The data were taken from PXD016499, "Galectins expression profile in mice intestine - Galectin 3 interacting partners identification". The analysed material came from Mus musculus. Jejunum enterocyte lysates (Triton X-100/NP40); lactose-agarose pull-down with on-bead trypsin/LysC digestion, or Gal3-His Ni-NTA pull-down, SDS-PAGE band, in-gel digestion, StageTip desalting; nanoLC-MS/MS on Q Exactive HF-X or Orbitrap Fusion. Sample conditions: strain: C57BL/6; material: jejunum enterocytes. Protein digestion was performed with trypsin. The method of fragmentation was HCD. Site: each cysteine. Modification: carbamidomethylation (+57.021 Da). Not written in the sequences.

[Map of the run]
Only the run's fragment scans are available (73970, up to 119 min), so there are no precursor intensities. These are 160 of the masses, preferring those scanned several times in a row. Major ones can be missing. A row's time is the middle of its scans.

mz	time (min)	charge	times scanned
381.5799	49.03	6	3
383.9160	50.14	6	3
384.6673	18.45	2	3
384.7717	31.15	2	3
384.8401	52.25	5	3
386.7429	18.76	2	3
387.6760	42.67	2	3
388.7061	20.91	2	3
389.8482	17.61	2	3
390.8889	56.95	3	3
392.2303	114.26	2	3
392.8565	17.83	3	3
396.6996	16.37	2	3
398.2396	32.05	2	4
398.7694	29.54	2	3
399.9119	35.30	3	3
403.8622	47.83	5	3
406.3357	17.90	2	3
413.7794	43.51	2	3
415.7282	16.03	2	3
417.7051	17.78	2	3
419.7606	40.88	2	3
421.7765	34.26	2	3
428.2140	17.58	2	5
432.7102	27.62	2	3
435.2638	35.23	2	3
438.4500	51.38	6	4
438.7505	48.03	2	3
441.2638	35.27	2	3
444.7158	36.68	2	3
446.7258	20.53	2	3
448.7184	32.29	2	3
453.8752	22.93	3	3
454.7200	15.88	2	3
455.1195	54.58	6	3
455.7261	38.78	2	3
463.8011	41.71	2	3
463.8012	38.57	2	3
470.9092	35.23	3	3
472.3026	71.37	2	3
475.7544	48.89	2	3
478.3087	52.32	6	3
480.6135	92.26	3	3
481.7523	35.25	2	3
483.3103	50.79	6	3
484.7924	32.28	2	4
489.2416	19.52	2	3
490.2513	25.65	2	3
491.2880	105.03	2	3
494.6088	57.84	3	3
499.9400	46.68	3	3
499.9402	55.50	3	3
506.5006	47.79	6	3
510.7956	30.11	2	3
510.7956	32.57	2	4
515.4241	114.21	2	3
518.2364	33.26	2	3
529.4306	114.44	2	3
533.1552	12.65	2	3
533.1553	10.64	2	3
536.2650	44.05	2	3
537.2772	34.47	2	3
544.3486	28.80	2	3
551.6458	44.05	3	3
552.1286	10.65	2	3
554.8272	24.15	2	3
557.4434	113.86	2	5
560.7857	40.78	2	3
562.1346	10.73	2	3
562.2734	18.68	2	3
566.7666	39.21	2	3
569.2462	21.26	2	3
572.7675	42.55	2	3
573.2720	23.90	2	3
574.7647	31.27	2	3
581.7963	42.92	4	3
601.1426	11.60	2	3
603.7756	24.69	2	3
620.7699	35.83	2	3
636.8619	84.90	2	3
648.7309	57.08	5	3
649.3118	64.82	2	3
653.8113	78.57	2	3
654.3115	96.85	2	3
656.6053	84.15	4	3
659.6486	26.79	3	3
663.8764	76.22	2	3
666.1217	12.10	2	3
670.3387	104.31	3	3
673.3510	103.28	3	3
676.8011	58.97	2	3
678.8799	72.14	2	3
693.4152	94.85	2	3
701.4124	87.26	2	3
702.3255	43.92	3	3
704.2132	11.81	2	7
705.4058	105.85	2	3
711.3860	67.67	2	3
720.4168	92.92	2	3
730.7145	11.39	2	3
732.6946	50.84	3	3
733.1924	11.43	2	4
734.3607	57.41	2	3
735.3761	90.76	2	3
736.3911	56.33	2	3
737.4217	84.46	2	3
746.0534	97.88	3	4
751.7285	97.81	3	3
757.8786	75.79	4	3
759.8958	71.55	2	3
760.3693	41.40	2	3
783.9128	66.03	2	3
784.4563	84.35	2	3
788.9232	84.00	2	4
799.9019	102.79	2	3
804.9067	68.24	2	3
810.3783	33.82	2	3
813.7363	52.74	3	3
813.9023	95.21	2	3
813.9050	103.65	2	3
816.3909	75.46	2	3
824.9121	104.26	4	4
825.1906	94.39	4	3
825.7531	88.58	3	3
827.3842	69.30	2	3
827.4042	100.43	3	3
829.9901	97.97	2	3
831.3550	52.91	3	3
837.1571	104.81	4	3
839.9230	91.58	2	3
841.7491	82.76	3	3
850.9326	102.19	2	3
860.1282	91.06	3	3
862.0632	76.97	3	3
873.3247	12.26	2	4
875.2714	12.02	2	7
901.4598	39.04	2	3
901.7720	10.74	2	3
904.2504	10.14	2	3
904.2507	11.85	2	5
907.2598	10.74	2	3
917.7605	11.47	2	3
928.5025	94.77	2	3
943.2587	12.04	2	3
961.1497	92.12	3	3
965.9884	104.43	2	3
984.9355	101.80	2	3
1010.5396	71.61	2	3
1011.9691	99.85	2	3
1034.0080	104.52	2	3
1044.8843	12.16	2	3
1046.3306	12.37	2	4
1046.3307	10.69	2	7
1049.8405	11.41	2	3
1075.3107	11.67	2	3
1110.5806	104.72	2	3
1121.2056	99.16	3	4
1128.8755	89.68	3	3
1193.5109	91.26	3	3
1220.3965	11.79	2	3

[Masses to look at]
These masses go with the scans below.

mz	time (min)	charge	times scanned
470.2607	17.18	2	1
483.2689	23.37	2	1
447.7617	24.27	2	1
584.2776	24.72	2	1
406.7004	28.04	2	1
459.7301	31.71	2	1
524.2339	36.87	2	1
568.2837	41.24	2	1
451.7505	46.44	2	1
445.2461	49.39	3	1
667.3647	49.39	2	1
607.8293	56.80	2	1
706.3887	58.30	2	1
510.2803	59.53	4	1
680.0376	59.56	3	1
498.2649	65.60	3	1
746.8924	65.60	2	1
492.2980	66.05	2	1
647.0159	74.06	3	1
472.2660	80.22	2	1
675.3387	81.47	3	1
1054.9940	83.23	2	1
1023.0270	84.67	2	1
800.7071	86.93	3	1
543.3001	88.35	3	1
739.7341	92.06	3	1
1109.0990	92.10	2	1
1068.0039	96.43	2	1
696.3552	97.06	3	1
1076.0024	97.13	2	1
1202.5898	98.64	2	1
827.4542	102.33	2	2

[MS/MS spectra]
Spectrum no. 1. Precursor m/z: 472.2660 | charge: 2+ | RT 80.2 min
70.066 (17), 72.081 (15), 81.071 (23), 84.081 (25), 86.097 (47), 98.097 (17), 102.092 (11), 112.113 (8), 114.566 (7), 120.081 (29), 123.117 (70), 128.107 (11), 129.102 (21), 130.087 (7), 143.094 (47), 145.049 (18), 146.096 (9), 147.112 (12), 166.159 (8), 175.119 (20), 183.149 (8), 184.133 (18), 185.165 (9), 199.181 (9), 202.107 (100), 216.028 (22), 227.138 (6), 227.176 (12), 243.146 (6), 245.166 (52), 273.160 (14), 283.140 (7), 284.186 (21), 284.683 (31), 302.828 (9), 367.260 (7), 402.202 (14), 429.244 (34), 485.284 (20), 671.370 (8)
Ions assigned: 70.066 = imm(P); 72.081 = imm(V); 84.081 = imm(K-NH3); 86.097 = imm(L/I); 120.081 = imm(F); 129.102 = y1-H2O; 130.087 = y1-NH3; 146.096 = a1; 147.112 = y1; 245.166 = a2; 273.160 = b2; 283.140 = int. PGQ; 402.202 = b3; 429.244 = y4; 671.370 = y6
Putative peptide: (+26.02)-FVEIPGQK (low, 55%)

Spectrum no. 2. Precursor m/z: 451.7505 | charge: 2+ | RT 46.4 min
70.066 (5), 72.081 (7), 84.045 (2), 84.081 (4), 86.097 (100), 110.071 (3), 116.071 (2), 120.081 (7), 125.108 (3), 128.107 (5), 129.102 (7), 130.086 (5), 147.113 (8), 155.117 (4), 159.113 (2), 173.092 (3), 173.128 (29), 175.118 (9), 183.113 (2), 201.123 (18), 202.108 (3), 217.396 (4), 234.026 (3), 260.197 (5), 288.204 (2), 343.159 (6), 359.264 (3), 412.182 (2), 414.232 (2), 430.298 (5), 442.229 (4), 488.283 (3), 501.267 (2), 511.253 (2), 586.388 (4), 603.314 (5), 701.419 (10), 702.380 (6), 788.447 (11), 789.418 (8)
Ions assigned: 72.081 = imm(V); 84.045 = imm(E-H2O); 86.097 = imm(L/I); 173.128 = a2; 175.118 = y1; 183.113 = b2-H2O; 201.123 = b2; 288.204 = y2; 488.283 = y4; 603.314 = y5; 702.380 = y6; 789.418 = y7
Putative peptide: ISVDEALR (very high, 99%)

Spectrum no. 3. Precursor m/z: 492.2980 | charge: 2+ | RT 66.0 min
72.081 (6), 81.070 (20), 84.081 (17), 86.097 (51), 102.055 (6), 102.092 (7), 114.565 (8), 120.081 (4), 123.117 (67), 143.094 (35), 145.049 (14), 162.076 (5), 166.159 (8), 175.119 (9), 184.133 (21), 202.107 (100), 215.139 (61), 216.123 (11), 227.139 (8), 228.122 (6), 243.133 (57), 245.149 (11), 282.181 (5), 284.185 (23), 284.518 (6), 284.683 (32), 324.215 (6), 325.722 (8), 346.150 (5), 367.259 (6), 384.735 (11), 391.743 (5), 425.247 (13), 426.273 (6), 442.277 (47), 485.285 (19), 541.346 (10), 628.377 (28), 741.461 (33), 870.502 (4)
Ions assigned: 72.081 = imm(V); 86.097 = imm(L/I); 102.055 = imm(E); 175.119 = y1; 215.139 = a2; 243.133 = b2; 442.277 = y4; 541.346 = y5; 628.377 = y6; 741.461 = y7; 870.502 = y8
Putative peptide: LELSVPGIR (very high, 99%)

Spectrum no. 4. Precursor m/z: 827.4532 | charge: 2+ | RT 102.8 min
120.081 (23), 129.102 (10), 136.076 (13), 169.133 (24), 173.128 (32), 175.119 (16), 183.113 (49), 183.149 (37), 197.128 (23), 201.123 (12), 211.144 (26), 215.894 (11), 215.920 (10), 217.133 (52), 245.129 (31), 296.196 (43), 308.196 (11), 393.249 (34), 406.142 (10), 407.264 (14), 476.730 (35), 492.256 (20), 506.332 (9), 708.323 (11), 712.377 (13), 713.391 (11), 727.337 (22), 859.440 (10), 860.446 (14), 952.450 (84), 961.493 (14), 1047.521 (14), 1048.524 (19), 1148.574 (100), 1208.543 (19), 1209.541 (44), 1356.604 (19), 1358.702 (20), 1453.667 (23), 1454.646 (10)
Ions assigned: 120.081 = imm(F); 136.076 = imm(Y); 169.133 = int. PV-CO; 175.119 = y1; 183.113 = b2; 183.149 = int. LP-CO; 197.128 = int. PV; 211.144 = int. LP; 217.133 = int. PF-CO; 245.129 = int. PF; 296.196 = b3; 308.196 = int. PLP; 393.249 = b4; 407.264 = int. PLPV; 476.730 = y8^2; 492.256 = y4; 506.332 = b5; 708.323 = y6; 952.450 = y8; 1148.574 = y10; 1358.702 = y12
Putative peptide: (+26.02)-VGLPLPVPFSEPGYR (high, 85%)

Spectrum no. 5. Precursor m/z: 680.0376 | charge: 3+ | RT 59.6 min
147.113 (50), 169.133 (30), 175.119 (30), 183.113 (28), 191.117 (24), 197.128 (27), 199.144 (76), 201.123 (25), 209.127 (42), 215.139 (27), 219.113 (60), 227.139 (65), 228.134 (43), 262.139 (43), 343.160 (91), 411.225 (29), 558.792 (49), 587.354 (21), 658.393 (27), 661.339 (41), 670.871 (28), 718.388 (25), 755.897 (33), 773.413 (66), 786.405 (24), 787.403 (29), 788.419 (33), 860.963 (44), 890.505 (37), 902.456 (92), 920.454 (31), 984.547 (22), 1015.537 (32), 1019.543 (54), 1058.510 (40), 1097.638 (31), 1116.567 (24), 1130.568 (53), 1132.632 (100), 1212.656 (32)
Ions assigned: 147.113 = y1; 191.117 = a2; 219.113 = b2; 755.897 = y14^2; 860.963 = y16^2
Putative peptide: FAVPLHVDKDAEVGSNLVK (low, 60%)
Further peaks fit a co-eluting peptide: LNDLEDALQQAK (2+), giving 228.134 = b2; 343.160 = b3; 587.354 = y5; 773.413 = y7; 902.456 = y8; 1015.537 = y9; 1130.568 = y10

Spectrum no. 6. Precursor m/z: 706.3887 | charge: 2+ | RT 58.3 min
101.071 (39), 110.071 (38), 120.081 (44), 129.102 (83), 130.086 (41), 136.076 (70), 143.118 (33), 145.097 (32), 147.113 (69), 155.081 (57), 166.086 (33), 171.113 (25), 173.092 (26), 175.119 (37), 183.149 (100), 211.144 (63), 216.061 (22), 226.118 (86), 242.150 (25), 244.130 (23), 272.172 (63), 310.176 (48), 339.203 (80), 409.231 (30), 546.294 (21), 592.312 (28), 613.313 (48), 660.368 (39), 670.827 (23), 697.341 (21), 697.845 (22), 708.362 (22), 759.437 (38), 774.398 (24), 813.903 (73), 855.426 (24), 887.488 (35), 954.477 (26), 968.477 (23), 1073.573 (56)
Ions assigned: 101.071 = imm(Q); 129.102 = y1-H2O; 130.086 = y1-NH3; 147.113 = y1; 183.149 = a2; 211.144 = b2; 339.203 = b3; 592.312 = y10-H2O^2; 660.368 = y6; 759.437 = y7; 887.488 = y8; 1073.573 = y9
Putative peptide: PLQWQVNTANIK (very high, 99%)

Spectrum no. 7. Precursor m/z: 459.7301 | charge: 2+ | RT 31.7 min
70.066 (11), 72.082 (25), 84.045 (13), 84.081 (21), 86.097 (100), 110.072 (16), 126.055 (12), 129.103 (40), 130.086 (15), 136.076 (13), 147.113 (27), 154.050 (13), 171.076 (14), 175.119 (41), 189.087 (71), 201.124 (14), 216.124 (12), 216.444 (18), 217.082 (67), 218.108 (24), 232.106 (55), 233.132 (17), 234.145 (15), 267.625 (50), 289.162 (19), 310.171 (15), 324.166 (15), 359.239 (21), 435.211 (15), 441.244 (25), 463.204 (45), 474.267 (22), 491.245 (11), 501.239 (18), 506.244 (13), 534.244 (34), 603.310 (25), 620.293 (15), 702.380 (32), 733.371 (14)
Ions assigned: 72.082 = imm(V); 84.045 = imm(E-H2O); 86.097 = imm(L/I); 175.119 = y1; 189.087 = a2; 217.082 = b2; 359.239 = y3; 474.267 = y4; 603.310 = y5; 702.380 = y6
Putative peptide: SEVEDAIR (very high, 99%)

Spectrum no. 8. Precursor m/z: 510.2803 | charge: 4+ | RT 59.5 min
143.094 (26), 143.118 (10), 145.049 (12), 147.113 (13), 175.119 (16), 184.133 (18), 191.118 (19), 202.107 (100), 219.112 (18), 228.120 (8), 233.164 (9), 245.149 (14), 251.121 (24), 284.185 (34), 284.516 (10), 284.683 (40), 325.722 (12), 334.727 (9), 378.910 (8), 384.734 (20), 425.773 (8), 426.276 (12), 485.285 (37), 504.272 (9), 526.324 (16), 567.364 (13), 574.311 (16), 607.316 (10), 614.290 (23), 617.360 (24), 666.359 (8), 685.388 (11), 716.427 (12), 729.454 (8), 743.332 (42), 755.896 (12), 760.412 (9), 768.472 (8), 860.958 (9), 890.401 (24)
Ions assigned: 147.113 = y1; 191.118 = a2; 219.112 = b2; 574.311 = y16^3; 617.360 = y6; 716.427 = y7; 755.896 = y14^2; 860.958 = y16^2
Putative peptide: FAVPLHVDKDAEVGSNLVK (high, 90%)

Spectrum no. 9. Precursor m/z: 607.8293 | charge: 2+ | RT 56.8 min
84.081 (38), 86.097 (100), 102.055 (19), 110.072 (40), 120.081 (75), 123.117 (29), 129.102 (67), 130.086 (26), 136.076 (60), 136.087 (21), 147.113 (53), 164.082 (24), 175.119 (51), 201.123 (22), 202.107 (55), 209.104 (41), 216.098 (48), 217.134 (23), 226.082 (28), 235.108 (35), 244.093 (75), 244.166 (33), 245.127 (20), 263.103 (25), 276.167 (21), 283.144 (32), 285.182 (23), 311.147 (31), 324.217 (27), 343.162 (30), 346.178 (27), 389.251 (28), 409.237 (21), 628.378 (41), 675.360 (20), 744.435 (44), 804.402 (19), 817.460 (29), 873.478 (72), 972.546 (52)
Ions assigned: no assignments
Putative peptide: not identified

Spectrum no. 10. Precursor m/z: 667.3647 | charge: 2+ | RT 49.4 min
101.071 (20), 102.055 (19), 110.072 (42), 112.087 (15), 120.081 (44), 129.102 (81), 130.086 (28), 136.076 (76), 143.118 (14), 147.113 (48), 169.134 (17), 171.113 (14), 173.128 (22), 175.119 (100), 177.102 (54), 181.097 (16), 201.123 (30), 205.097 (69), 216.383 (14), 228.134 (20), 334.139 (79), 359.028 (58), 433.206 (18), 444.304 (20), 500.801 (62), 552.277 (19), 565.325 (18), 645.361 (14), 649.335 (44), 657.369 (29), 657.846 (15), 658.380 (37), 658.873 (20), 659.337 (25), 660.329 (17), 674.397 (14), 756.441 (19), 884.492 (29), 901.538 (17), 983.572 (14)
Ions assigned: 101.071 = imm(Q); 102.055 = imm(E); 112.087 = imm(R-NH3); 120.081 = imm(F); 173.128 = int. VT-CO; 175.119 = y1; 177.102 = a2; 201.123 = int. VT; 205.097 = b2; 228.134 = int. VQ; 334.139 = b3; 433.206 = b4; 444.304 = y3; 500.801 = y8^2; 565.325 = y9^2; 657.369 = y5-NH3; 660.329 = b6; 674.397 = y5; 756.441 = y6-NH3; 884.492 = y7-NH3; 901.538 = y7; 983.572 = y8-NH3
Putative peptide: GFEVQVTELRR (very high, 99%)

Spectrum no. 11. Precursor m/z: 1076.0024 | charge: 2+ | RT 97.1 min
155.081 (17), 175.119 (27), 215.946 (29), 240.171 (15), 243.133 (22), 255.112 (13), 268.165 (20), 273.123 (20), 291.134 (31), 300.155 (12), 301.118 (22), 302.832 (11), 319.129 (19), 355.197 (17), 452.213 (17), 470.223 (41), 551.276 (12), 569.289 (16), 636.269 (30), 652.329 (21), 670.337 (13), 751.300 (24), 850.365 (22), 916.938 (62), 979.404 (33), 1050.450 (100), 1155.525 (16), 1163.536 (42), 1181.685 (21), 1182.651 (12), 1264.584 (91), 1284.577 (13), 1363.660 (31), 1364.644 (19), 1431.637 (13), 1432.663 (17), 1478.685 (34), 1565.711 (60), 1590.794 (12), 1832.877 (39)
Ions assigned: 155.081 = int. PG; 175.119 = y1; 268.165 = int. PGL; 291.134 = a2; 300.155 = int. AEV; 301.118 = b2-H2O; 319.129 = b2; 355.197 = int. PGLS; 470.223 = int. PGLSD; 569.289 = int. PGLSDV; 636.269 = y5; 751.300 = y6; 850.365 = y7; 916.938 = y17^2; 979.404 = y8; 1050.450 = y9; 1163.536 = y10; 1264.584 = y11; 1363.660 = y12; 1478.685 = y13; 1565.711 = y14; 1832.877 = y17
Putative peptide: (+42.01)-EFPGLSDVTIAEVDCTAER (moderate, 75%)

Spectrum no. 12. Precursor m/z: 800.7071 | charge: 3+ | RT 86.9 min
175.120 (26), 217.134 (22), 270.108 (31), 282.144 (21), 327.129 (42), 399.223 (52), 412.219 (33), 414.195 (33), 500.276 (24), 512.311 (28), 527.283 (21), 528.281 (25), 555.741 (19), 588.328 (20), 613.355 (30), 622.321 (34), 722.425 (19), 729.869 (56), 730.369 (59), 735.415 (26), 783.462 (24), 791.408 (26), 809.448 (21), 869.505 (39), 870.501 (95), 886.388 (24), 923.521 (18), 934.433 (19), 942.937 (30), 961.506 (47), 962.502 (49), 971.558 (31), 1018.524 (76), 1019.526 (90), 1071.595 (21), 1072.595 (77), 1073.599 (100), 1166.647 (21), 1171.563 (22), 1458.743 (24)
Ions assigned: 588.328 = y6; 886.388 = y17^2; 934.433 = y18-NH3^2; 942.937 = y18^2; 962.502 = y10-H2O
Putative peptide: SSAGNVLLGSADFYSSFAPGSVTK with a calcium ion in place of two protons (+37.947 Da) (unlocalised) (very low, 35%) / NMQDVVEDFKNKYEEEINR (very low, 5%)

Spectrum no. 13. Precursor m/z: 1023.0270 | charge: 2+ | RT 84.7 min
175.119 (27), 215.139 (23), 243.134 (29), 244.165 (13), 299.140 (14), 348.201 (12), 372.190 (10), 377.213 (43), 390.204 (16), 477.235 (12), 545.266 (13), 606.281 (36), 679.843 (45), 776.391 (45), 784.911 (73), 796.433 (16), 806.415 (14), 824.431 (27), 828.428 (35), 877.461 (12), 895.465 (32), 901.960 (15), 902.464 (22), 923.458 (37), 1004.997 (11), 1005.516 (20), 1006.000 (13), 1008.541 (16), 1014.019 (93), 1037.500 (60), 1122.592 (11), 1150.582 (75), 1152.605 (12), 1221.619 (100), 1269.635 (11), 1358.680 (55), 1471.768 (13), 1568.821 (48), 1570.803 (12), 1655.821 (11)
Ions assigned: 175.119 = y1; 215.139 = a2; 243.134 = b2; 348.201 = int. PLH; 372.190 = b3-H2O; 377.213 = y3; 390.204 = b3; 477.235 = b4; 606.281 = y6; 679.843 = y13^2; 776.391 = y8; 784.911 = y15^2; 796.433 = a7; 806.415 = b7-H2O; 824.431 = b7; 828.428 = y16^2; 877.461 = b8-H2O; 895.465 = b8; 901.960 = y17^2; 902.464 = y17^2+i; 923.458 = y9; 1008.541 = b9; 1014.019 = p-H2O^2; 1037.500 = y10; 1122.592 = b10; 1150.582 = y11; 1221.619 = y12; 1358.680 = y13; 1471.768 = y14; 1568.821 = y15
Putative peptide: ELFSPLHALNFGIGGDTTR (very high, 99%)

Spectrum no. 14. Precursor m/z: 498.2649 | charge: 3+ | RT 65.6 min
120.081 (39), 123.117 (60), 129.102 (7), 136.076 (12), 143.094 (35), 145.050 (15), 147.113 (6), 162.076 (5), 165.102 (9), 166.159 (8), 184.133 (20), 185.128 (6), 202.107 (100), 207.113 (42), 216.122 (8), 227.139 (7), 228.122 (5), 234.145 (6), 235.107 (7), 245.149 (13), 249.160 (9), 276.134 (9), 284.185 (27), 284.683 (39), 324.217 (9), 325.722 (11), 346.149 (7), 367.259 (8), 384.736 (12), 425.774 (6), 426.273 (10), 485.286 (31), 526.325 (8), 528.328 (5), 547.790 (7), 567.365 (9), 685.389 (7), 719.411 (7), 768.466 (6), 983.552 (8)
Ions assigned: 120.081 = imm(F); 129.102 = y1-H2O; 147.113 = y1; 207.113 = a2; 234.145 = y2; 235.107 = b2; 547.790 = y10-NH3^2; 983.552 = y9
Putative peptide: SFFQATVEHLVSK (high, 90%)

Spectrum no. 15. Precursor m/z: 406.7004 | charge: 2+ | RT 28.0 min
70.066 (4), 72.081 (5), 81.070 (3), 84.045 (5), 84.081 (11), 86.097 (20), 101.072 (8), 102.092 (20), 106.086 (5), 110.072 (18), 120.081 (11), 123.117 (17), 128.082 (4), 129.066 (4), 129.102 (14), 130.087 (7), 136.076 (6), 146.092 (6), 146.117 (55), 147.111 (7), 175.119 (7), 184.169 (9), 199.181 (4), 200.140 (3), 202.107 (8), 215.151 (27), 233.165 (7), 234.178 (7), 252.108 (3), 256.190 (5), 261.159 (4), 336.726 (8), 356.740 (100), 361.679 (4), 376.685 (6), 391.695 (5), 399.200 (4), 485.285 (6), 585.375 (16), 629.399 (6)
Ions assigned: no assignments
Putative peptide: not identified

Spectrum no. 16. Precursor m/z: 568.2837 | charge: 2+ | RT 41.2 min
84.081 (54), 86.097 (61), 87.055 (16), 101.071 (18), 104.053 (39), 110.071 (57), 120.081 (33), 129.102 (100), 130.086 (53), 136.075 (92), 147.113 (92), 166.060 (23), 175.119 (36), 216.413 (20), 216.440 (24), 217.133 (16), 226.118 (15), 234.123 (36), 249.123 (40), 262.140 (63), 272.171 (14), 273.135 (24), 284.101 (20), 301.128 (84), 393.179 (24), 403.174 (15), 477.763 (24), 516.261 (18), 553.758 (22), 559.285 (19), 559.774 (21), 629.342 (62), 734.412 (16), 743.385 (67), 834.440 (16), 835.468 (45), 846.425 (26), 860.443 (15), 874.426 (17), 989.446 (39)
Ions assigned: 84.081 = imm(K-NH3); 86.097 = imm(L/I); 87.055 = imm(N); 104.053 = imm(M); 129.102 = y1-H2O; 130.086 = y1-NH3; 147.113 = y1; 262.140 = y2; 393.179 = y3; 403.174 = b3; 516.261 = b4; 559.774 = p-NH3^2; 629.342 = b5; 743.385 = b6; 846.425 = a7; 874.426 = b7; 989.446 = b8
Putative peptide: MRDILNMDK (very high, 99%)

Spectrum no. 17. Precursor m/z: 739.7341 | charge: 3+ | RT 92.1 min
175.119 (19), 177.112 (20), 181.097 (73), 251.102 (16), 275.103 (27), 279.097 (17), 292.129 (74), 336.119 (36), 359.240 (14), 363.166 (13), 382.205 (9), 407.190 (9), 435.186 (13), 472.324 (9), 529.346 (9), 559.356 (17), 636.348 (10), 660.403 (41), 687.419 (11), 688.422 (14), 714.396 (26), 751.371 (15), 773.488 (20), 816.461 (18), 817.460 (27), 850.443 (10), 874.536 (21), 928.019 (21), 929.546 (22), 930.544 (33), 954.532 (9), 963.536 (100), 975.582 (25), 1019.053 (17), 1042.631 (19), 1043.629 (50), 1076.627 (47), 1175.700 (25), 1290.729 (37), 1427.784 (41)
Ions assigned: 175.119 = y1; 275.103 = b2-NH3; 292.129 = b2; 359.240 = y3; 363.166 = b3; 472.324 = y4; 559.356 = y5; 660.403 = y6; 714.396 = y13^2; 773.488 = y7; 874.536 = y8; 928.019 = y18^2; 954.532 = y19-H2O^2; 963.536 = y19^2; 975.582 = y9; 1019.053 = y20-NH3^2; 1076.627 = y10; 1175.700 = y11; 1290.729 = y12; 1427.784 = y13
Putative peptide: YQAGGLTVHDVTTTLTSLLAR (very high, 99%)
Further peaks fit a co-eluting peptide: DYGVLLESAGIALR (2+), giving 279.097 = b2; 336.119 = b3; 435.186 = b4; 529.346 = y5; 687.419 = y7; 816.461 = y8; 929.546 = y9; 1042.631 = y10

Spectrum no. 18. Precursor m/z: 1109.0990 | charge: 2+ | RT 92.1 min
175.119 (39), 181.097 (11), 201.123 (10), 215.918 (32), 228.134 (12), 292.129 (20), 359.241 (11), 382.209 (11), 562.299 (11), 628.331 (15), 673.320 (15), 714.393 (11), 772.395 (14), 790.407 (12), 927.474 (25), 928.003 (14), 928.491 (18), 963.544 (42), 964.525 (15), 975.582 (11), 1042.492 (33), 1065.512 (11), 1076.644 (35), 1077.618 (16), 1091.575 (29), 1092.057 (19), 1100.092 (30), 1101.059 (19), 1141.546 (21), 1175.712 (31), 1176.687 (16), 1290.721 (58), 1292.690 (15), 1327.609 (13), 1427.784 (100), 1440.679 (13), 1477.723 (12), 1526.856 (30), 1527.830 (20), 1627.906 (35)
Same neutral mass as scan 17, at another charge and at about the same time. Recurring here: that scan's y9, y10, y11, y12, y13, y13^2, y18^2 and y19^2.
Ions assigned: 175.119 = y1; 201.123 = int. TV; 228.134 = int. GGL; 292.129 = b2; 359.241 = y3; 673.320 = b7-H2O; 714.393 = y13^2; 772.395 = b8-H2O; 790.407 = b8; 927.474 = b9; 928.003 = y18^2; 963.544 = y19^2; 975.582 = y9; 1042.492 = b10; 1076.644 = y10; 1100.092 = p-H2O^2; 1141.546 = b11; 1175.712 = y11; 1290.721 = y12; 1427.784 = y13; 1526.856 = y14; 1627.906 = y15
Putative peptide: YQAGGLTVHDVTTTLTSLLAR (very high, 99%)

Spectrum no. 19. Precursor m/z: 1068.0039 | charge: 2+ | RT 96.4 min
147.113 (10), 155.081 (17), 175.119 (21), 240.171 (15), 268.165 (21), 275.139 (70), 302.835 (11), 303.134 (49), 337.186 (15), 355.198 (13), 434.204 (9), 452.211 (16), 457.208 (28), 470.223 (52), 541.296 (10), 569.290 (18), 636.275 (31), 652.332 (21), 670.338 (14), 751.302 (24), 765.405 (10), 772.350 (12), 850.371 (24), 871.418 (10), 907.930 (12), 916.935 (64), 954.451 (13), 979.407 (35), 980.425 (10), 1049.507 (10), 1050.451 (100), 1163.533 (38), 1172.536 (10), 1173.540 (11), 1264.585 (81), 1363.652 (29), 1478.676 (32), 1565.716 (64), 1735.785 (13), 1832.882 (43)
Ions assigned: 155.081 = int. PG; 175.119 = y1; 268.165 = int. PGL; 275.139 = a2; 303.134 = b2; 355.198 = int. PGLS; 457.208 = b4; 470.223 = int. PGLSD; 569.290 = int. PGLSDV; 636.275 = y5; 751.302 = y6; 772.350 = b7; 850.371 = y7; 871.418 = b8; 907.930 = y17-H2O^2; 916.935 = y17^2; 954.451 = b9-H2O; 979.407 = y8; 1050.451 = y9; 1163.533 = y10; 1264.585 = y11; 1363.652 = y12; 1478.676 = y13; 1565.716 = y14; 1832.882 = y17
Putative peptide: (+26.02)-EFPGLSDVTIAEVDCTAER (high, 90%)

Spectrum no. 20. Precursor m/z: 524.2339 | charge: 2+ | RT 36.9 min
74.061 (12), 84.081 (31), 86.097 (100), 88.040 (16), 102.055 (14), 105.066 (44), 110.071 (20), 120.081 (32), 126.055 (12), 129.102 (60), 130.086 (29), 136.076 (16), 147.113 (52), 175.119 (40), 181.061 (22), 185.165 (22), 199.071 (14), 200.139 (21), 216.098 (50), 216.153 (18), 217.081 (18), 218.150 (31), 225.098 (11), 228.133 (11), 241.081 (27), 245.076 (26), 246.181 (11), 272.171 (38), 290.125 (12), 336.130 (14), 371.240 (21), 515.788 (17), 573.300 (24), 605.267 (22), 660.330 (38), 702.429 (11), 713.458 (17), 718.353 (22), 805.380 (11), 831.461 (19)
Ions assigned: 74.061 = imm(T); 88.040 = imm(D); 102.055 = imm(E); 175.119 = y1; 241.081 = b2-H2O; 272.171 = y2; 371.240 = y3; 573.300 = y5; 660.330 = y6
Putative peptide: (+42.01)-TDESSDVPR (very high, 99%)

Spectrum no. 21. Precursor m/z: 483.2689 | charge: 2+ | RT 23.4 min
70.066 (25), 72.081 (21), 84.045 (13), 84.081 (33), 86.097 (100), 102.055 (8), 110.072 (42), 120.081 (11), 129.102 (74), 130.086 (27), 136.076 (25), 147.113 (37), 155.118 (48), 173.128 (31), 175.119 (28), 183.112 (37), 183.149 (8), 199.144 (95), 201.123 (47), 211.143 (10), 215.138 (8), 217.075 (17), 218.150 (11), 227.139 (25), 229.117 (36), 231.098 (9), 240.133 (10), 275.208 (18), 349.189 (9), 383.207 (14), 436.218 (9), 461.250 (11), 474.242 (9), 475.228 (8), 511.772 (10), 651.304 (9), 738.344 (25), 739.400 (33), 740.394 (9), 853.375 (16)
Ions assigned: no assignments
Putative peptide: unassigned

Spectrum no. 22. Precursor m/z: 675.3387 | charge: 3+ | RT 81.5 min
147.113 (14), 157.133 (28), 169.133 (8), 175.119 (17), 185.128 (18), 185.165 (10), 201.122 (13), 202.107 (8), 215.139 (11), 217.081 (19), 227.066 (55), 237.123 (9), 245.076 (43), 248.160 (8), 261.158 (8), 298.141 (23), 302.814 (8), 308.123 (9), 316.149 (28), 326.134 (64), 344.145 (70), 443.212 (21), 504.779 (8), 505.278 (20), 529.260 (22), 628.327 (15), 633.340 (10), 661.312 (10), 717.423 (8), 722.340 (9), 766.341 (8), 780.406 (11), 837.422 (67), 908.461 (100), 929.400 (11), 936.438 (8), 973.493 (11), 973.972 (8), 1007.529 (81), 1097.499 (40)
Ions assigned: no assignments
Putative peptide: no reliable match

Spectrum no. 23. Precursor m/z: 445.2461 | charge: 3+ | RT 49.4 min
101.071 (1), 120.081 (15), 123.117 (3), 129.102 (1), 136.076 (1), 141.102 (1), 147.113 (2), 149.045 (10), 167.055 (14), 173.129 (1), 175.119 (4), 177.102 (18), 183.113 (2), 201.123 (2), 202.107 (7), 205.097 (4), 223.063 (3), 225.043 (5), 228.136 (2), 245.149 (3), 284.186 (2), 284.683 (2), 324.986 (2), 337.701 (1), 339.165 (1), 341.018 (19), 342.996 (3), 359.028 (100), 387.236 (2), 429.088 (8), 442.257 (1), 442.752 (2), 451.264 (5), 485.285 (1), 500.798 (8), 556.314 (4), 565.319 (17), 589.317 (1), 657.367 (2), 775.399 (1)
Same neutral mass as scan 10, in a different charge state and at about the same time. Shared peaks include scan 10's b2, y1, y8^2 and y9^2.
Ions assigned: 101.071 = imm(Q); 120.081 = imm(F); 175.119 = y1; 177.102 = a2; 205.097 = b2; 337.701 = y5^2; 387.236 = y6^2; 442.257 = y7-H2O^2; 442.752 = y7-NH3^2; 451.264 = y7^2; 500.798 = y8^2; 556.314 = y4-NH3; 565.319 = y9^2; 657.367 = y5-NH3
Putative peptide: GFEVQVTELRR (very high, 99%)

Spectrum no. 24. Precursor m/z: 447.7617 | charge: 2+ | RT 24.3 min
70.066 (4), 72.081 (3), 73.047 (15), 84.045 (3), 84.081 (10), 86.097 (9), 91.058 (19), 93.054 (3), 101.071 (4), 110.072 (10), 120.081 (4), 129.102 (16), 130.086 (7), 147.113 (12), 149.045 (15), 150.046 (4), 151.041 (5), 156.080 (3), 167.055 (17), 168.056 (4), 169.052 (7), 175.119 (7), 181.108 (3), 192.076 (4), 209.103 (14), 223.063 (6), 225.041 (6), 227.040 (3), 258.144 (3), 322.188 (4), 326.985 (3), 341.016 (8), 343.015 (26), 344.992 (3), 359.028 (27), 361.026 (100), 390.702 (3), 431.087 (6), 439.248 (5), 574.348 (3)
Ions assigned: 72.081 = imm(V); 84.045 = imm(E-H2O); 86.097 = imm(L/I); 101.071 = a1; 110.072 = imm(H); 175.119 = y1; 439.248 = p-NH3^2
Putative peptide: QVEHILR (low, 40%)

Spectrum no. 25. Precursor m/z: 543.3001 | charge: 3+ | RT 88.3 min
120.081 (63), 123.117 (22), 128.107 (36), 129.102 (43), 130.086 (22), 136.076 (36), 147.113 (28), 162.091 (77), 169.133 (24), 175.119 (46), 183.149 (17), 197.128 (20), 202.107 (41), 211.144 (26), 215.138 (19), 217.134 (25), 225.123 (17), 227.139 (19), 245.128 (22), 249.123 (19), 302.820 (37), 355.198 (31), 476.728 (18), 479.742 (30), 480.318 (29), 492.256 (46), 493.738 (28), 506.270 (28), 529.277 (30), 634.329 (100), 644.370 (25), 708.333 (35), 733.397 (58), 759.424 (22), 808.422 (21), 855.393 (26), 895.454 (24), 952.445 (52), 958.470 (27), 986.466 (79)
Against scan 4, this peptide measures about 26.01 Da lighter. The peaks in common include that scan's y1, y4, y6, y8 and y8^2. Shifted by that mass: scan 4's b5 to 480.318.
Ions assigned: 120.081 = imm(F); 129.102 = a2; 136.076 = imm(Y); 175.119 = y1; 476.728 = y8^2; 480.318 = b5; 492.256 = y4; 708.333 = y6; 855.393 = y7; 952.445 = y8
Putative peptide: VGLPLPVPFSEPGYR (high, 90%)

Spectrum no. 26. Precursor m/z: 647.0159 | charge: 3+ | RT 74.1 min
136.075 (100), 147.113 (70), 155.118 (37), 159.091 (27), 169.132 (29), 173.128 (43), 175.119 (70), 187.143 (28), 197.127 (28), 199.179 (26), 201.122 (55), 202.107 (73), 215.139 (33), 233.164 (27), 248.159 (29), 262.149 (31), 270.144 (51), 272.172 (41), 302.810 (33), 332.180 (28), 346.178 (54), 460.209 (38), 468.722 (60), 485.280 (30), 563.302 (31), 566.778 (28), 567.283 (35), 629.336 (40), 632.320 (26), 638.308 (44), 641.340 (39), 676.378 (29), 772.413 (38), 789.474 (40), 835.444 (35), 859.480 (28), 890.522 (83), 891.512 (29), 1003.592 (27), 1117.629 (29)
Ions assigned: 136.075 = imm(Y); 147.113 = y1; 187.143 = y3^2; 197.127 = b2-H2O; 215.139 = b2; 632.320 = b11^2; 641.340 = p-NH3^3
Putative peptide: ITDLYTDLRDGRM(+15.99)LIK (high, 90%)

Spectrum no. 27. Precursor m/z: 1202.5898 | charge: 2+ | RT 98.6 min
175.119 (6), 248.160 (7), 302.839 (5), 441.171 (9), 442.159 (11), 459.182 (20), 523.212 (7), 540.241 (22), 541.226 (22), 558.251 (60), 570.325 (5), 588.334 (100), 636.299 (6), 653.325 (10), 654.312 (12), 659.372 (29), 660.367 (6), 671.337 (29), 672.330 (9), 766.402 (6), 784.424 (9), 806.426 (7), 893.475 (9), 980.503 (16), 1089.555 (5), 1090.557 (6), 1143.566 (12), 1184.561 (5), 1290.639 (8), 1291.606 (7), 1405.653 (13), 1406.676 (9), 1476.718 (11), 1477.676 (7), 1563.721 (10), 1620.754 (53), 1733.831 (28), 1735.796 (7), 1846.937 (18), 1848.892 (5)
Ions assigned: no assignments
Putative peptide: none found

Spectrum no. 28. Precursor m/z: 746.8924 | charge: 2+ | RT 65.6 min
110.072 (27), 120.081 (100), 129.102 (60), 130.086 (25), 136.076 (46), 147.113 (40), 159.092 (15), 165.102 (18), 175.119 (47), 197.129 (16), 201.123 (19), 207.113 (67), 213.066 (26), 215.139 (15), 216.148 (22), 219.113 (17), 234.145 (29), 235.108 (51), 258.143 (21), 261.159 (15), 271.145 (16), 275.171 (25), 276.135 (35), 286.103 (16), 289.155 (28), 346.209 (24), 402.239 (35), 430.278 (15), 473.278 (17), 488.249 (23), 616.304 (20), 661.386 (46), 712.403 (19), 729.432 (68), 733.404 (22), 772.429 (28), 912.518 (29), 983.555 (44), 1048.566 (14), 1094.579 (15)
The same neutral mass as scan 14, at another charge and at about the same time. The peaks in common include that scan's b2, y1, y2 and y9.
Ions assigned: 110.072 = imm(H); 120.081 = imm(F); 129.102 = y1-H2O; 130.086 = y1-NH3; 147.113 = y1; 207.113 = a2; 234.145 = y2; 235.108 = b2; 712.403 = y6; 912.518 = y8; 983.555 = y9; 1094.579 = y10-NH3
Putative peptide: SFFQATVEHLVSK (very high, 99%)

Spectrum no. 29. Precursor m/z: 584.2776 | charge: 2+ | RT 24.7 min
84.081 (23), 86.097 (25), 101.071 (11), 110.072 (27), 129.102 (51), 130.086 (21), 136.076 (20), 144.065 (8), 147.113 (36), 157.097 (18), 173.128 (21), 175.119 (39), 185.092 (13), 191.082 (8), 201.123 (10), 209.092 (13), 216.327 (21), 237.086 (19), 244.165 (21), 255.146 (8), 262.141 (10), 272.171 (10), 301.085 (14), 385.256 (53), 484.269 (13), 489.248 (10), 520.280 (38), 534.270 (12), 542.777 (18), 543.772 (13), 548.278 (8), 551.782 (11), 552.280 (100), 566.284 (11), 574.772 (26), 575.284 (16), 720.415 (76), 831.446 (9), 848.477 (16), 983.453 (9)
Ions assigned: 84.081 = imm(K-NH3); 86.097 = imm(L/I); 129.102 = y1-H2O; 130.086 = y1-NH3; 147.113 = y1; 262.141 = y2; 552.280 = p-CH4SO^2; 575.284 = p-H2O^2
Putative peptide: M(+15.99)RDILNM(+15.99)DK (moderate, 75%) / SPPPNADPNMK (very low, 10%)

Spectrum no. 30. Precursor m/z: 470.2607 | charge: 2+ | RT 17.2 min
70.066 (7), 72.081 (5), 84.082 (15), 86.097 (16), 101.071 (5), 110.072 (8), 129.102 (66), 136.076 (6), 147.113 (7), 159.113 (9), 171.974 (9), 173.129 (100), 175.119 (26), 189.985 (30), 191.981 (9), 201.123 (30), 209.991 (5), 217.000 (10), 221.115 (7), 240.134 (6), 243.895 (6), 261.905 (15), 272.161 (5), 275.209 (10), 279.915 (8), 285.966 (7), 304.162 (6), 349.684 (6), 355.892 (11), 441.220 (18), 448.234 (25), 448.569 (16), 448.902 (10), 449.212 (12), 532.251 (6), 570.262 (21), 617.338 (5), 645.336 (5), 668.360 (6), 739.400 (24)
Ions assigned: 72.081 = imm(V); 84.082 = imm(K-NH3); 129.102 = y1-H2O; 136.076 = imm(Y); 147.113 = y1; 173.129 = a2; 201.123 = b2; 272.161 = b3; 275.209 = y2; 668.360 = y5; 739.400 = y6
Putative peptide: TVAYTEKK (very high, 98%)

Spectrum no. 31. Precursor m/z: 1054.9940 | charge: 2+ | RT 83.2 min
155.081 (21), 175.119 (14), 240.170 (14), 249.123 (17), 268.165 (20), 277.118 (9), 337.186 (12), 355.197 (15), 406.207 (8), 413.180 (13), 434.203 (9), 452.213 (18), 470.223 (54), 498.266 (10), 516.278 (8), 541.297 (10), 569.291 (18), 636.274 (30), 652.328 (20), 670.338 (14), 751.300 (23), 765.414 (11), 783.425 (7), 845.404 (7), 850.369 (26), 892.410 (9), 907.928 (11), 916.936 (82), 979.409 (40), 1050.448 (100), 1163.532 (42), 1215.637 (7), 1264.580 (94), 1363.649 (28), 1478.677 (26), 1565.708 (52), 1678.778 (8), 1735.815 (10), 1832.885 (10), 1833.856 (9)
Relative to scan 19, this peptide measures about 26.02 Da lighter. The peaks in common include scan 19's y8, y9, y10, y11, y12, y13, y14 and y17^2. Moved by the same mass: that scan's b2 to 277.118, b8 to 845.404.
Ions assigned: 155.081 = int. PG; 175.119 = y1; 249.123 = a2; 268.165 = int. PGL; 277.118 = b2; 355.197 = int. PGLS; 413.180 = b4-H2O; 470.223 = int. PGLSD; 569.291 = int. PGLSDV; 636.274 = y5; 751.300 = y6; 845.404 = b8; 850.369 = y7; 907.928 = y17-H2O^2; 916.936 = y17^2; 979.409 = y8; 1050.448 = y9; 1163.532 = y10; 1264.580 = y11; 1363.649 = y12; 1478.677 = y13; 1565.708 = y14; 1678.778 = y15; 1735.815 = y16
Putative peptide: EFPGLSDVTIAEVDCTAER (very high, 99%)

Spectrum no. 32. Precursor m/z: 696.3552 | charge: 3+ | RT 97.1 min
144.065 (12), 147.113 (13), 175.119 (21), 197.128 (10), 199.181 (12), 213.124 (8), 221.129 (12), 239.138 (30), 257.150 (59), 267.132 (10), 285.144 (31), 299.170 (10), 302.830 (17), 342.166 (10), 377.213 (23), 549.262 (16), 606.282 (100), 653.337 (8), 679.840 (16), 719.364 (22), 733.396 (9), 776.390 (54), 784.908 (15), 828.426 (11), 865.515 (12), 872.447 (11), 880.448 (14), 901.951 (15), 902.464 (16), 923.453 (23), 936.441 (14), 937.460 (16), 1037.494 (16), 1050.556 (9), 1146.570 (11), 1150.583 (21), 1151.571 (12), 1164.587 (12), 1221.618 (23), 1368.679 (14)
Against scan 13, this peptide measures about 42.00 Da heavier. Shared peaks include that scan's y9, y10, y11, y12, y13^2, y15^2, y16^2 and y17^2. Shifted by that mass: that scan's b2 to 285.144, b9 to 1050.556, b10 to 1164.587.
Ions assigned: 144.065 = a1; 175.119 = y1; 257.150 = a2; 267.132 = b2-H2O; 285.144 = b2; 299.170 = int. ALN; 377.213 = y3; 549.262 = y5; 606.282 = y6; 679.840 = y13^2; 719.364 = y7; 776.390 = y8; 784.908 = y15^2; 828.426 = y16^2; 901.951 = y17^2; 923.453 = y9; 1037.494 = y10; 1050.556 = b9; 1150.583 = y11; 1164.587 = b10; 1221.618 = y12; 1368.679 = b12
Putative peptide: (+42.01)-ELFSPLHALNFGIGGDTTR (moderate, 75%)

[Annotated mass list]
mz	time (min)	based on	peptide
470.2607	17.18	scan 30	TVAYTEKK
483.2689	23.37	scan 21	unknown
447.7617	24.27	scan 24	QVEHILR (only a guess)
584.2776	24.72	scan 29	M(+15.99)RDILNM(+15.99)DK (uncertain)
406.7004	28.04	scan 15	unknown
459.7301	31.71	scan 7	SEVEDAIR
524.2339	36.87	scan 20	(+42.01)-TDESSDVPR
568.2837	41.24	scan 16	MRDILNMDK
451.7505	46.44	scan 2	ISVDEALR
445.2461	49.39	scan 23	GFEVQVTELRR
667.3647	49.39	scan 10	GFEVQVTELRR
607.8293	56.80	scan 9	unknown
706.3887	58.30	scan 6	PLQWQVNTANIK
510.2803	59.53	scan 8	FAVPLHVDKDAEVGSNLVK
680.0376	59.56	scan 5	FAVPLHVDKDAEVGSNLVK (uncertain)
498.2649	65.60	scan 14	SFFQATVEHLVSK
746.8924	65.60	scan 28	SFFQATVEHLVSK
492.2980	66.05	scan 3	LELSVPGIR
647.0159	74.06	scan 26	ITDLYTDLRDGRM(+15.99)LIK
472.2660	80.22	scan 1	(+26.02)-FVEIPGQK (uncertain)
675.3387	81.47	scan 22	unknown
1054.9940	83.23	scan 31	EFPGLSDVTIAEVDCTAER
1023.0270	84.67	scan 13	ELFSPLHALNFGIGGDTTR
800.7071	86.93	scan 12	SSAGNVLLGSADFYSSFAPGSVTK plus a calcium ion in place of two protons (+37.947 Da), site not determined (only a guess)
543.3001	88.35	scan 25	VGLPLPVPFSEPGYR
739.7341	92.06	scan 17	YQAGGLTVHDVTTTLTSLLAR
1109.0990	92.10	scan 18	YQAGGLTVHDVTTTLTSLLAR
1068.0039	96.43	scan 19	(+26.02)-EFPGLSDVTIAEVDCTAER
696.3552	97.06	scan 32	(+42.01)-ELFSPLHALNFGIGGDTTR (uncertain)
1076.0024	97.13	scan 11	(+42.01)-EFPGLSDVTIAEVDCTAER (uncertain)
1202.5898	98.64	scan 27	unknown
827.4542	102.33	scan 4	(+26.02)-VGLPLPVPFSEPGYR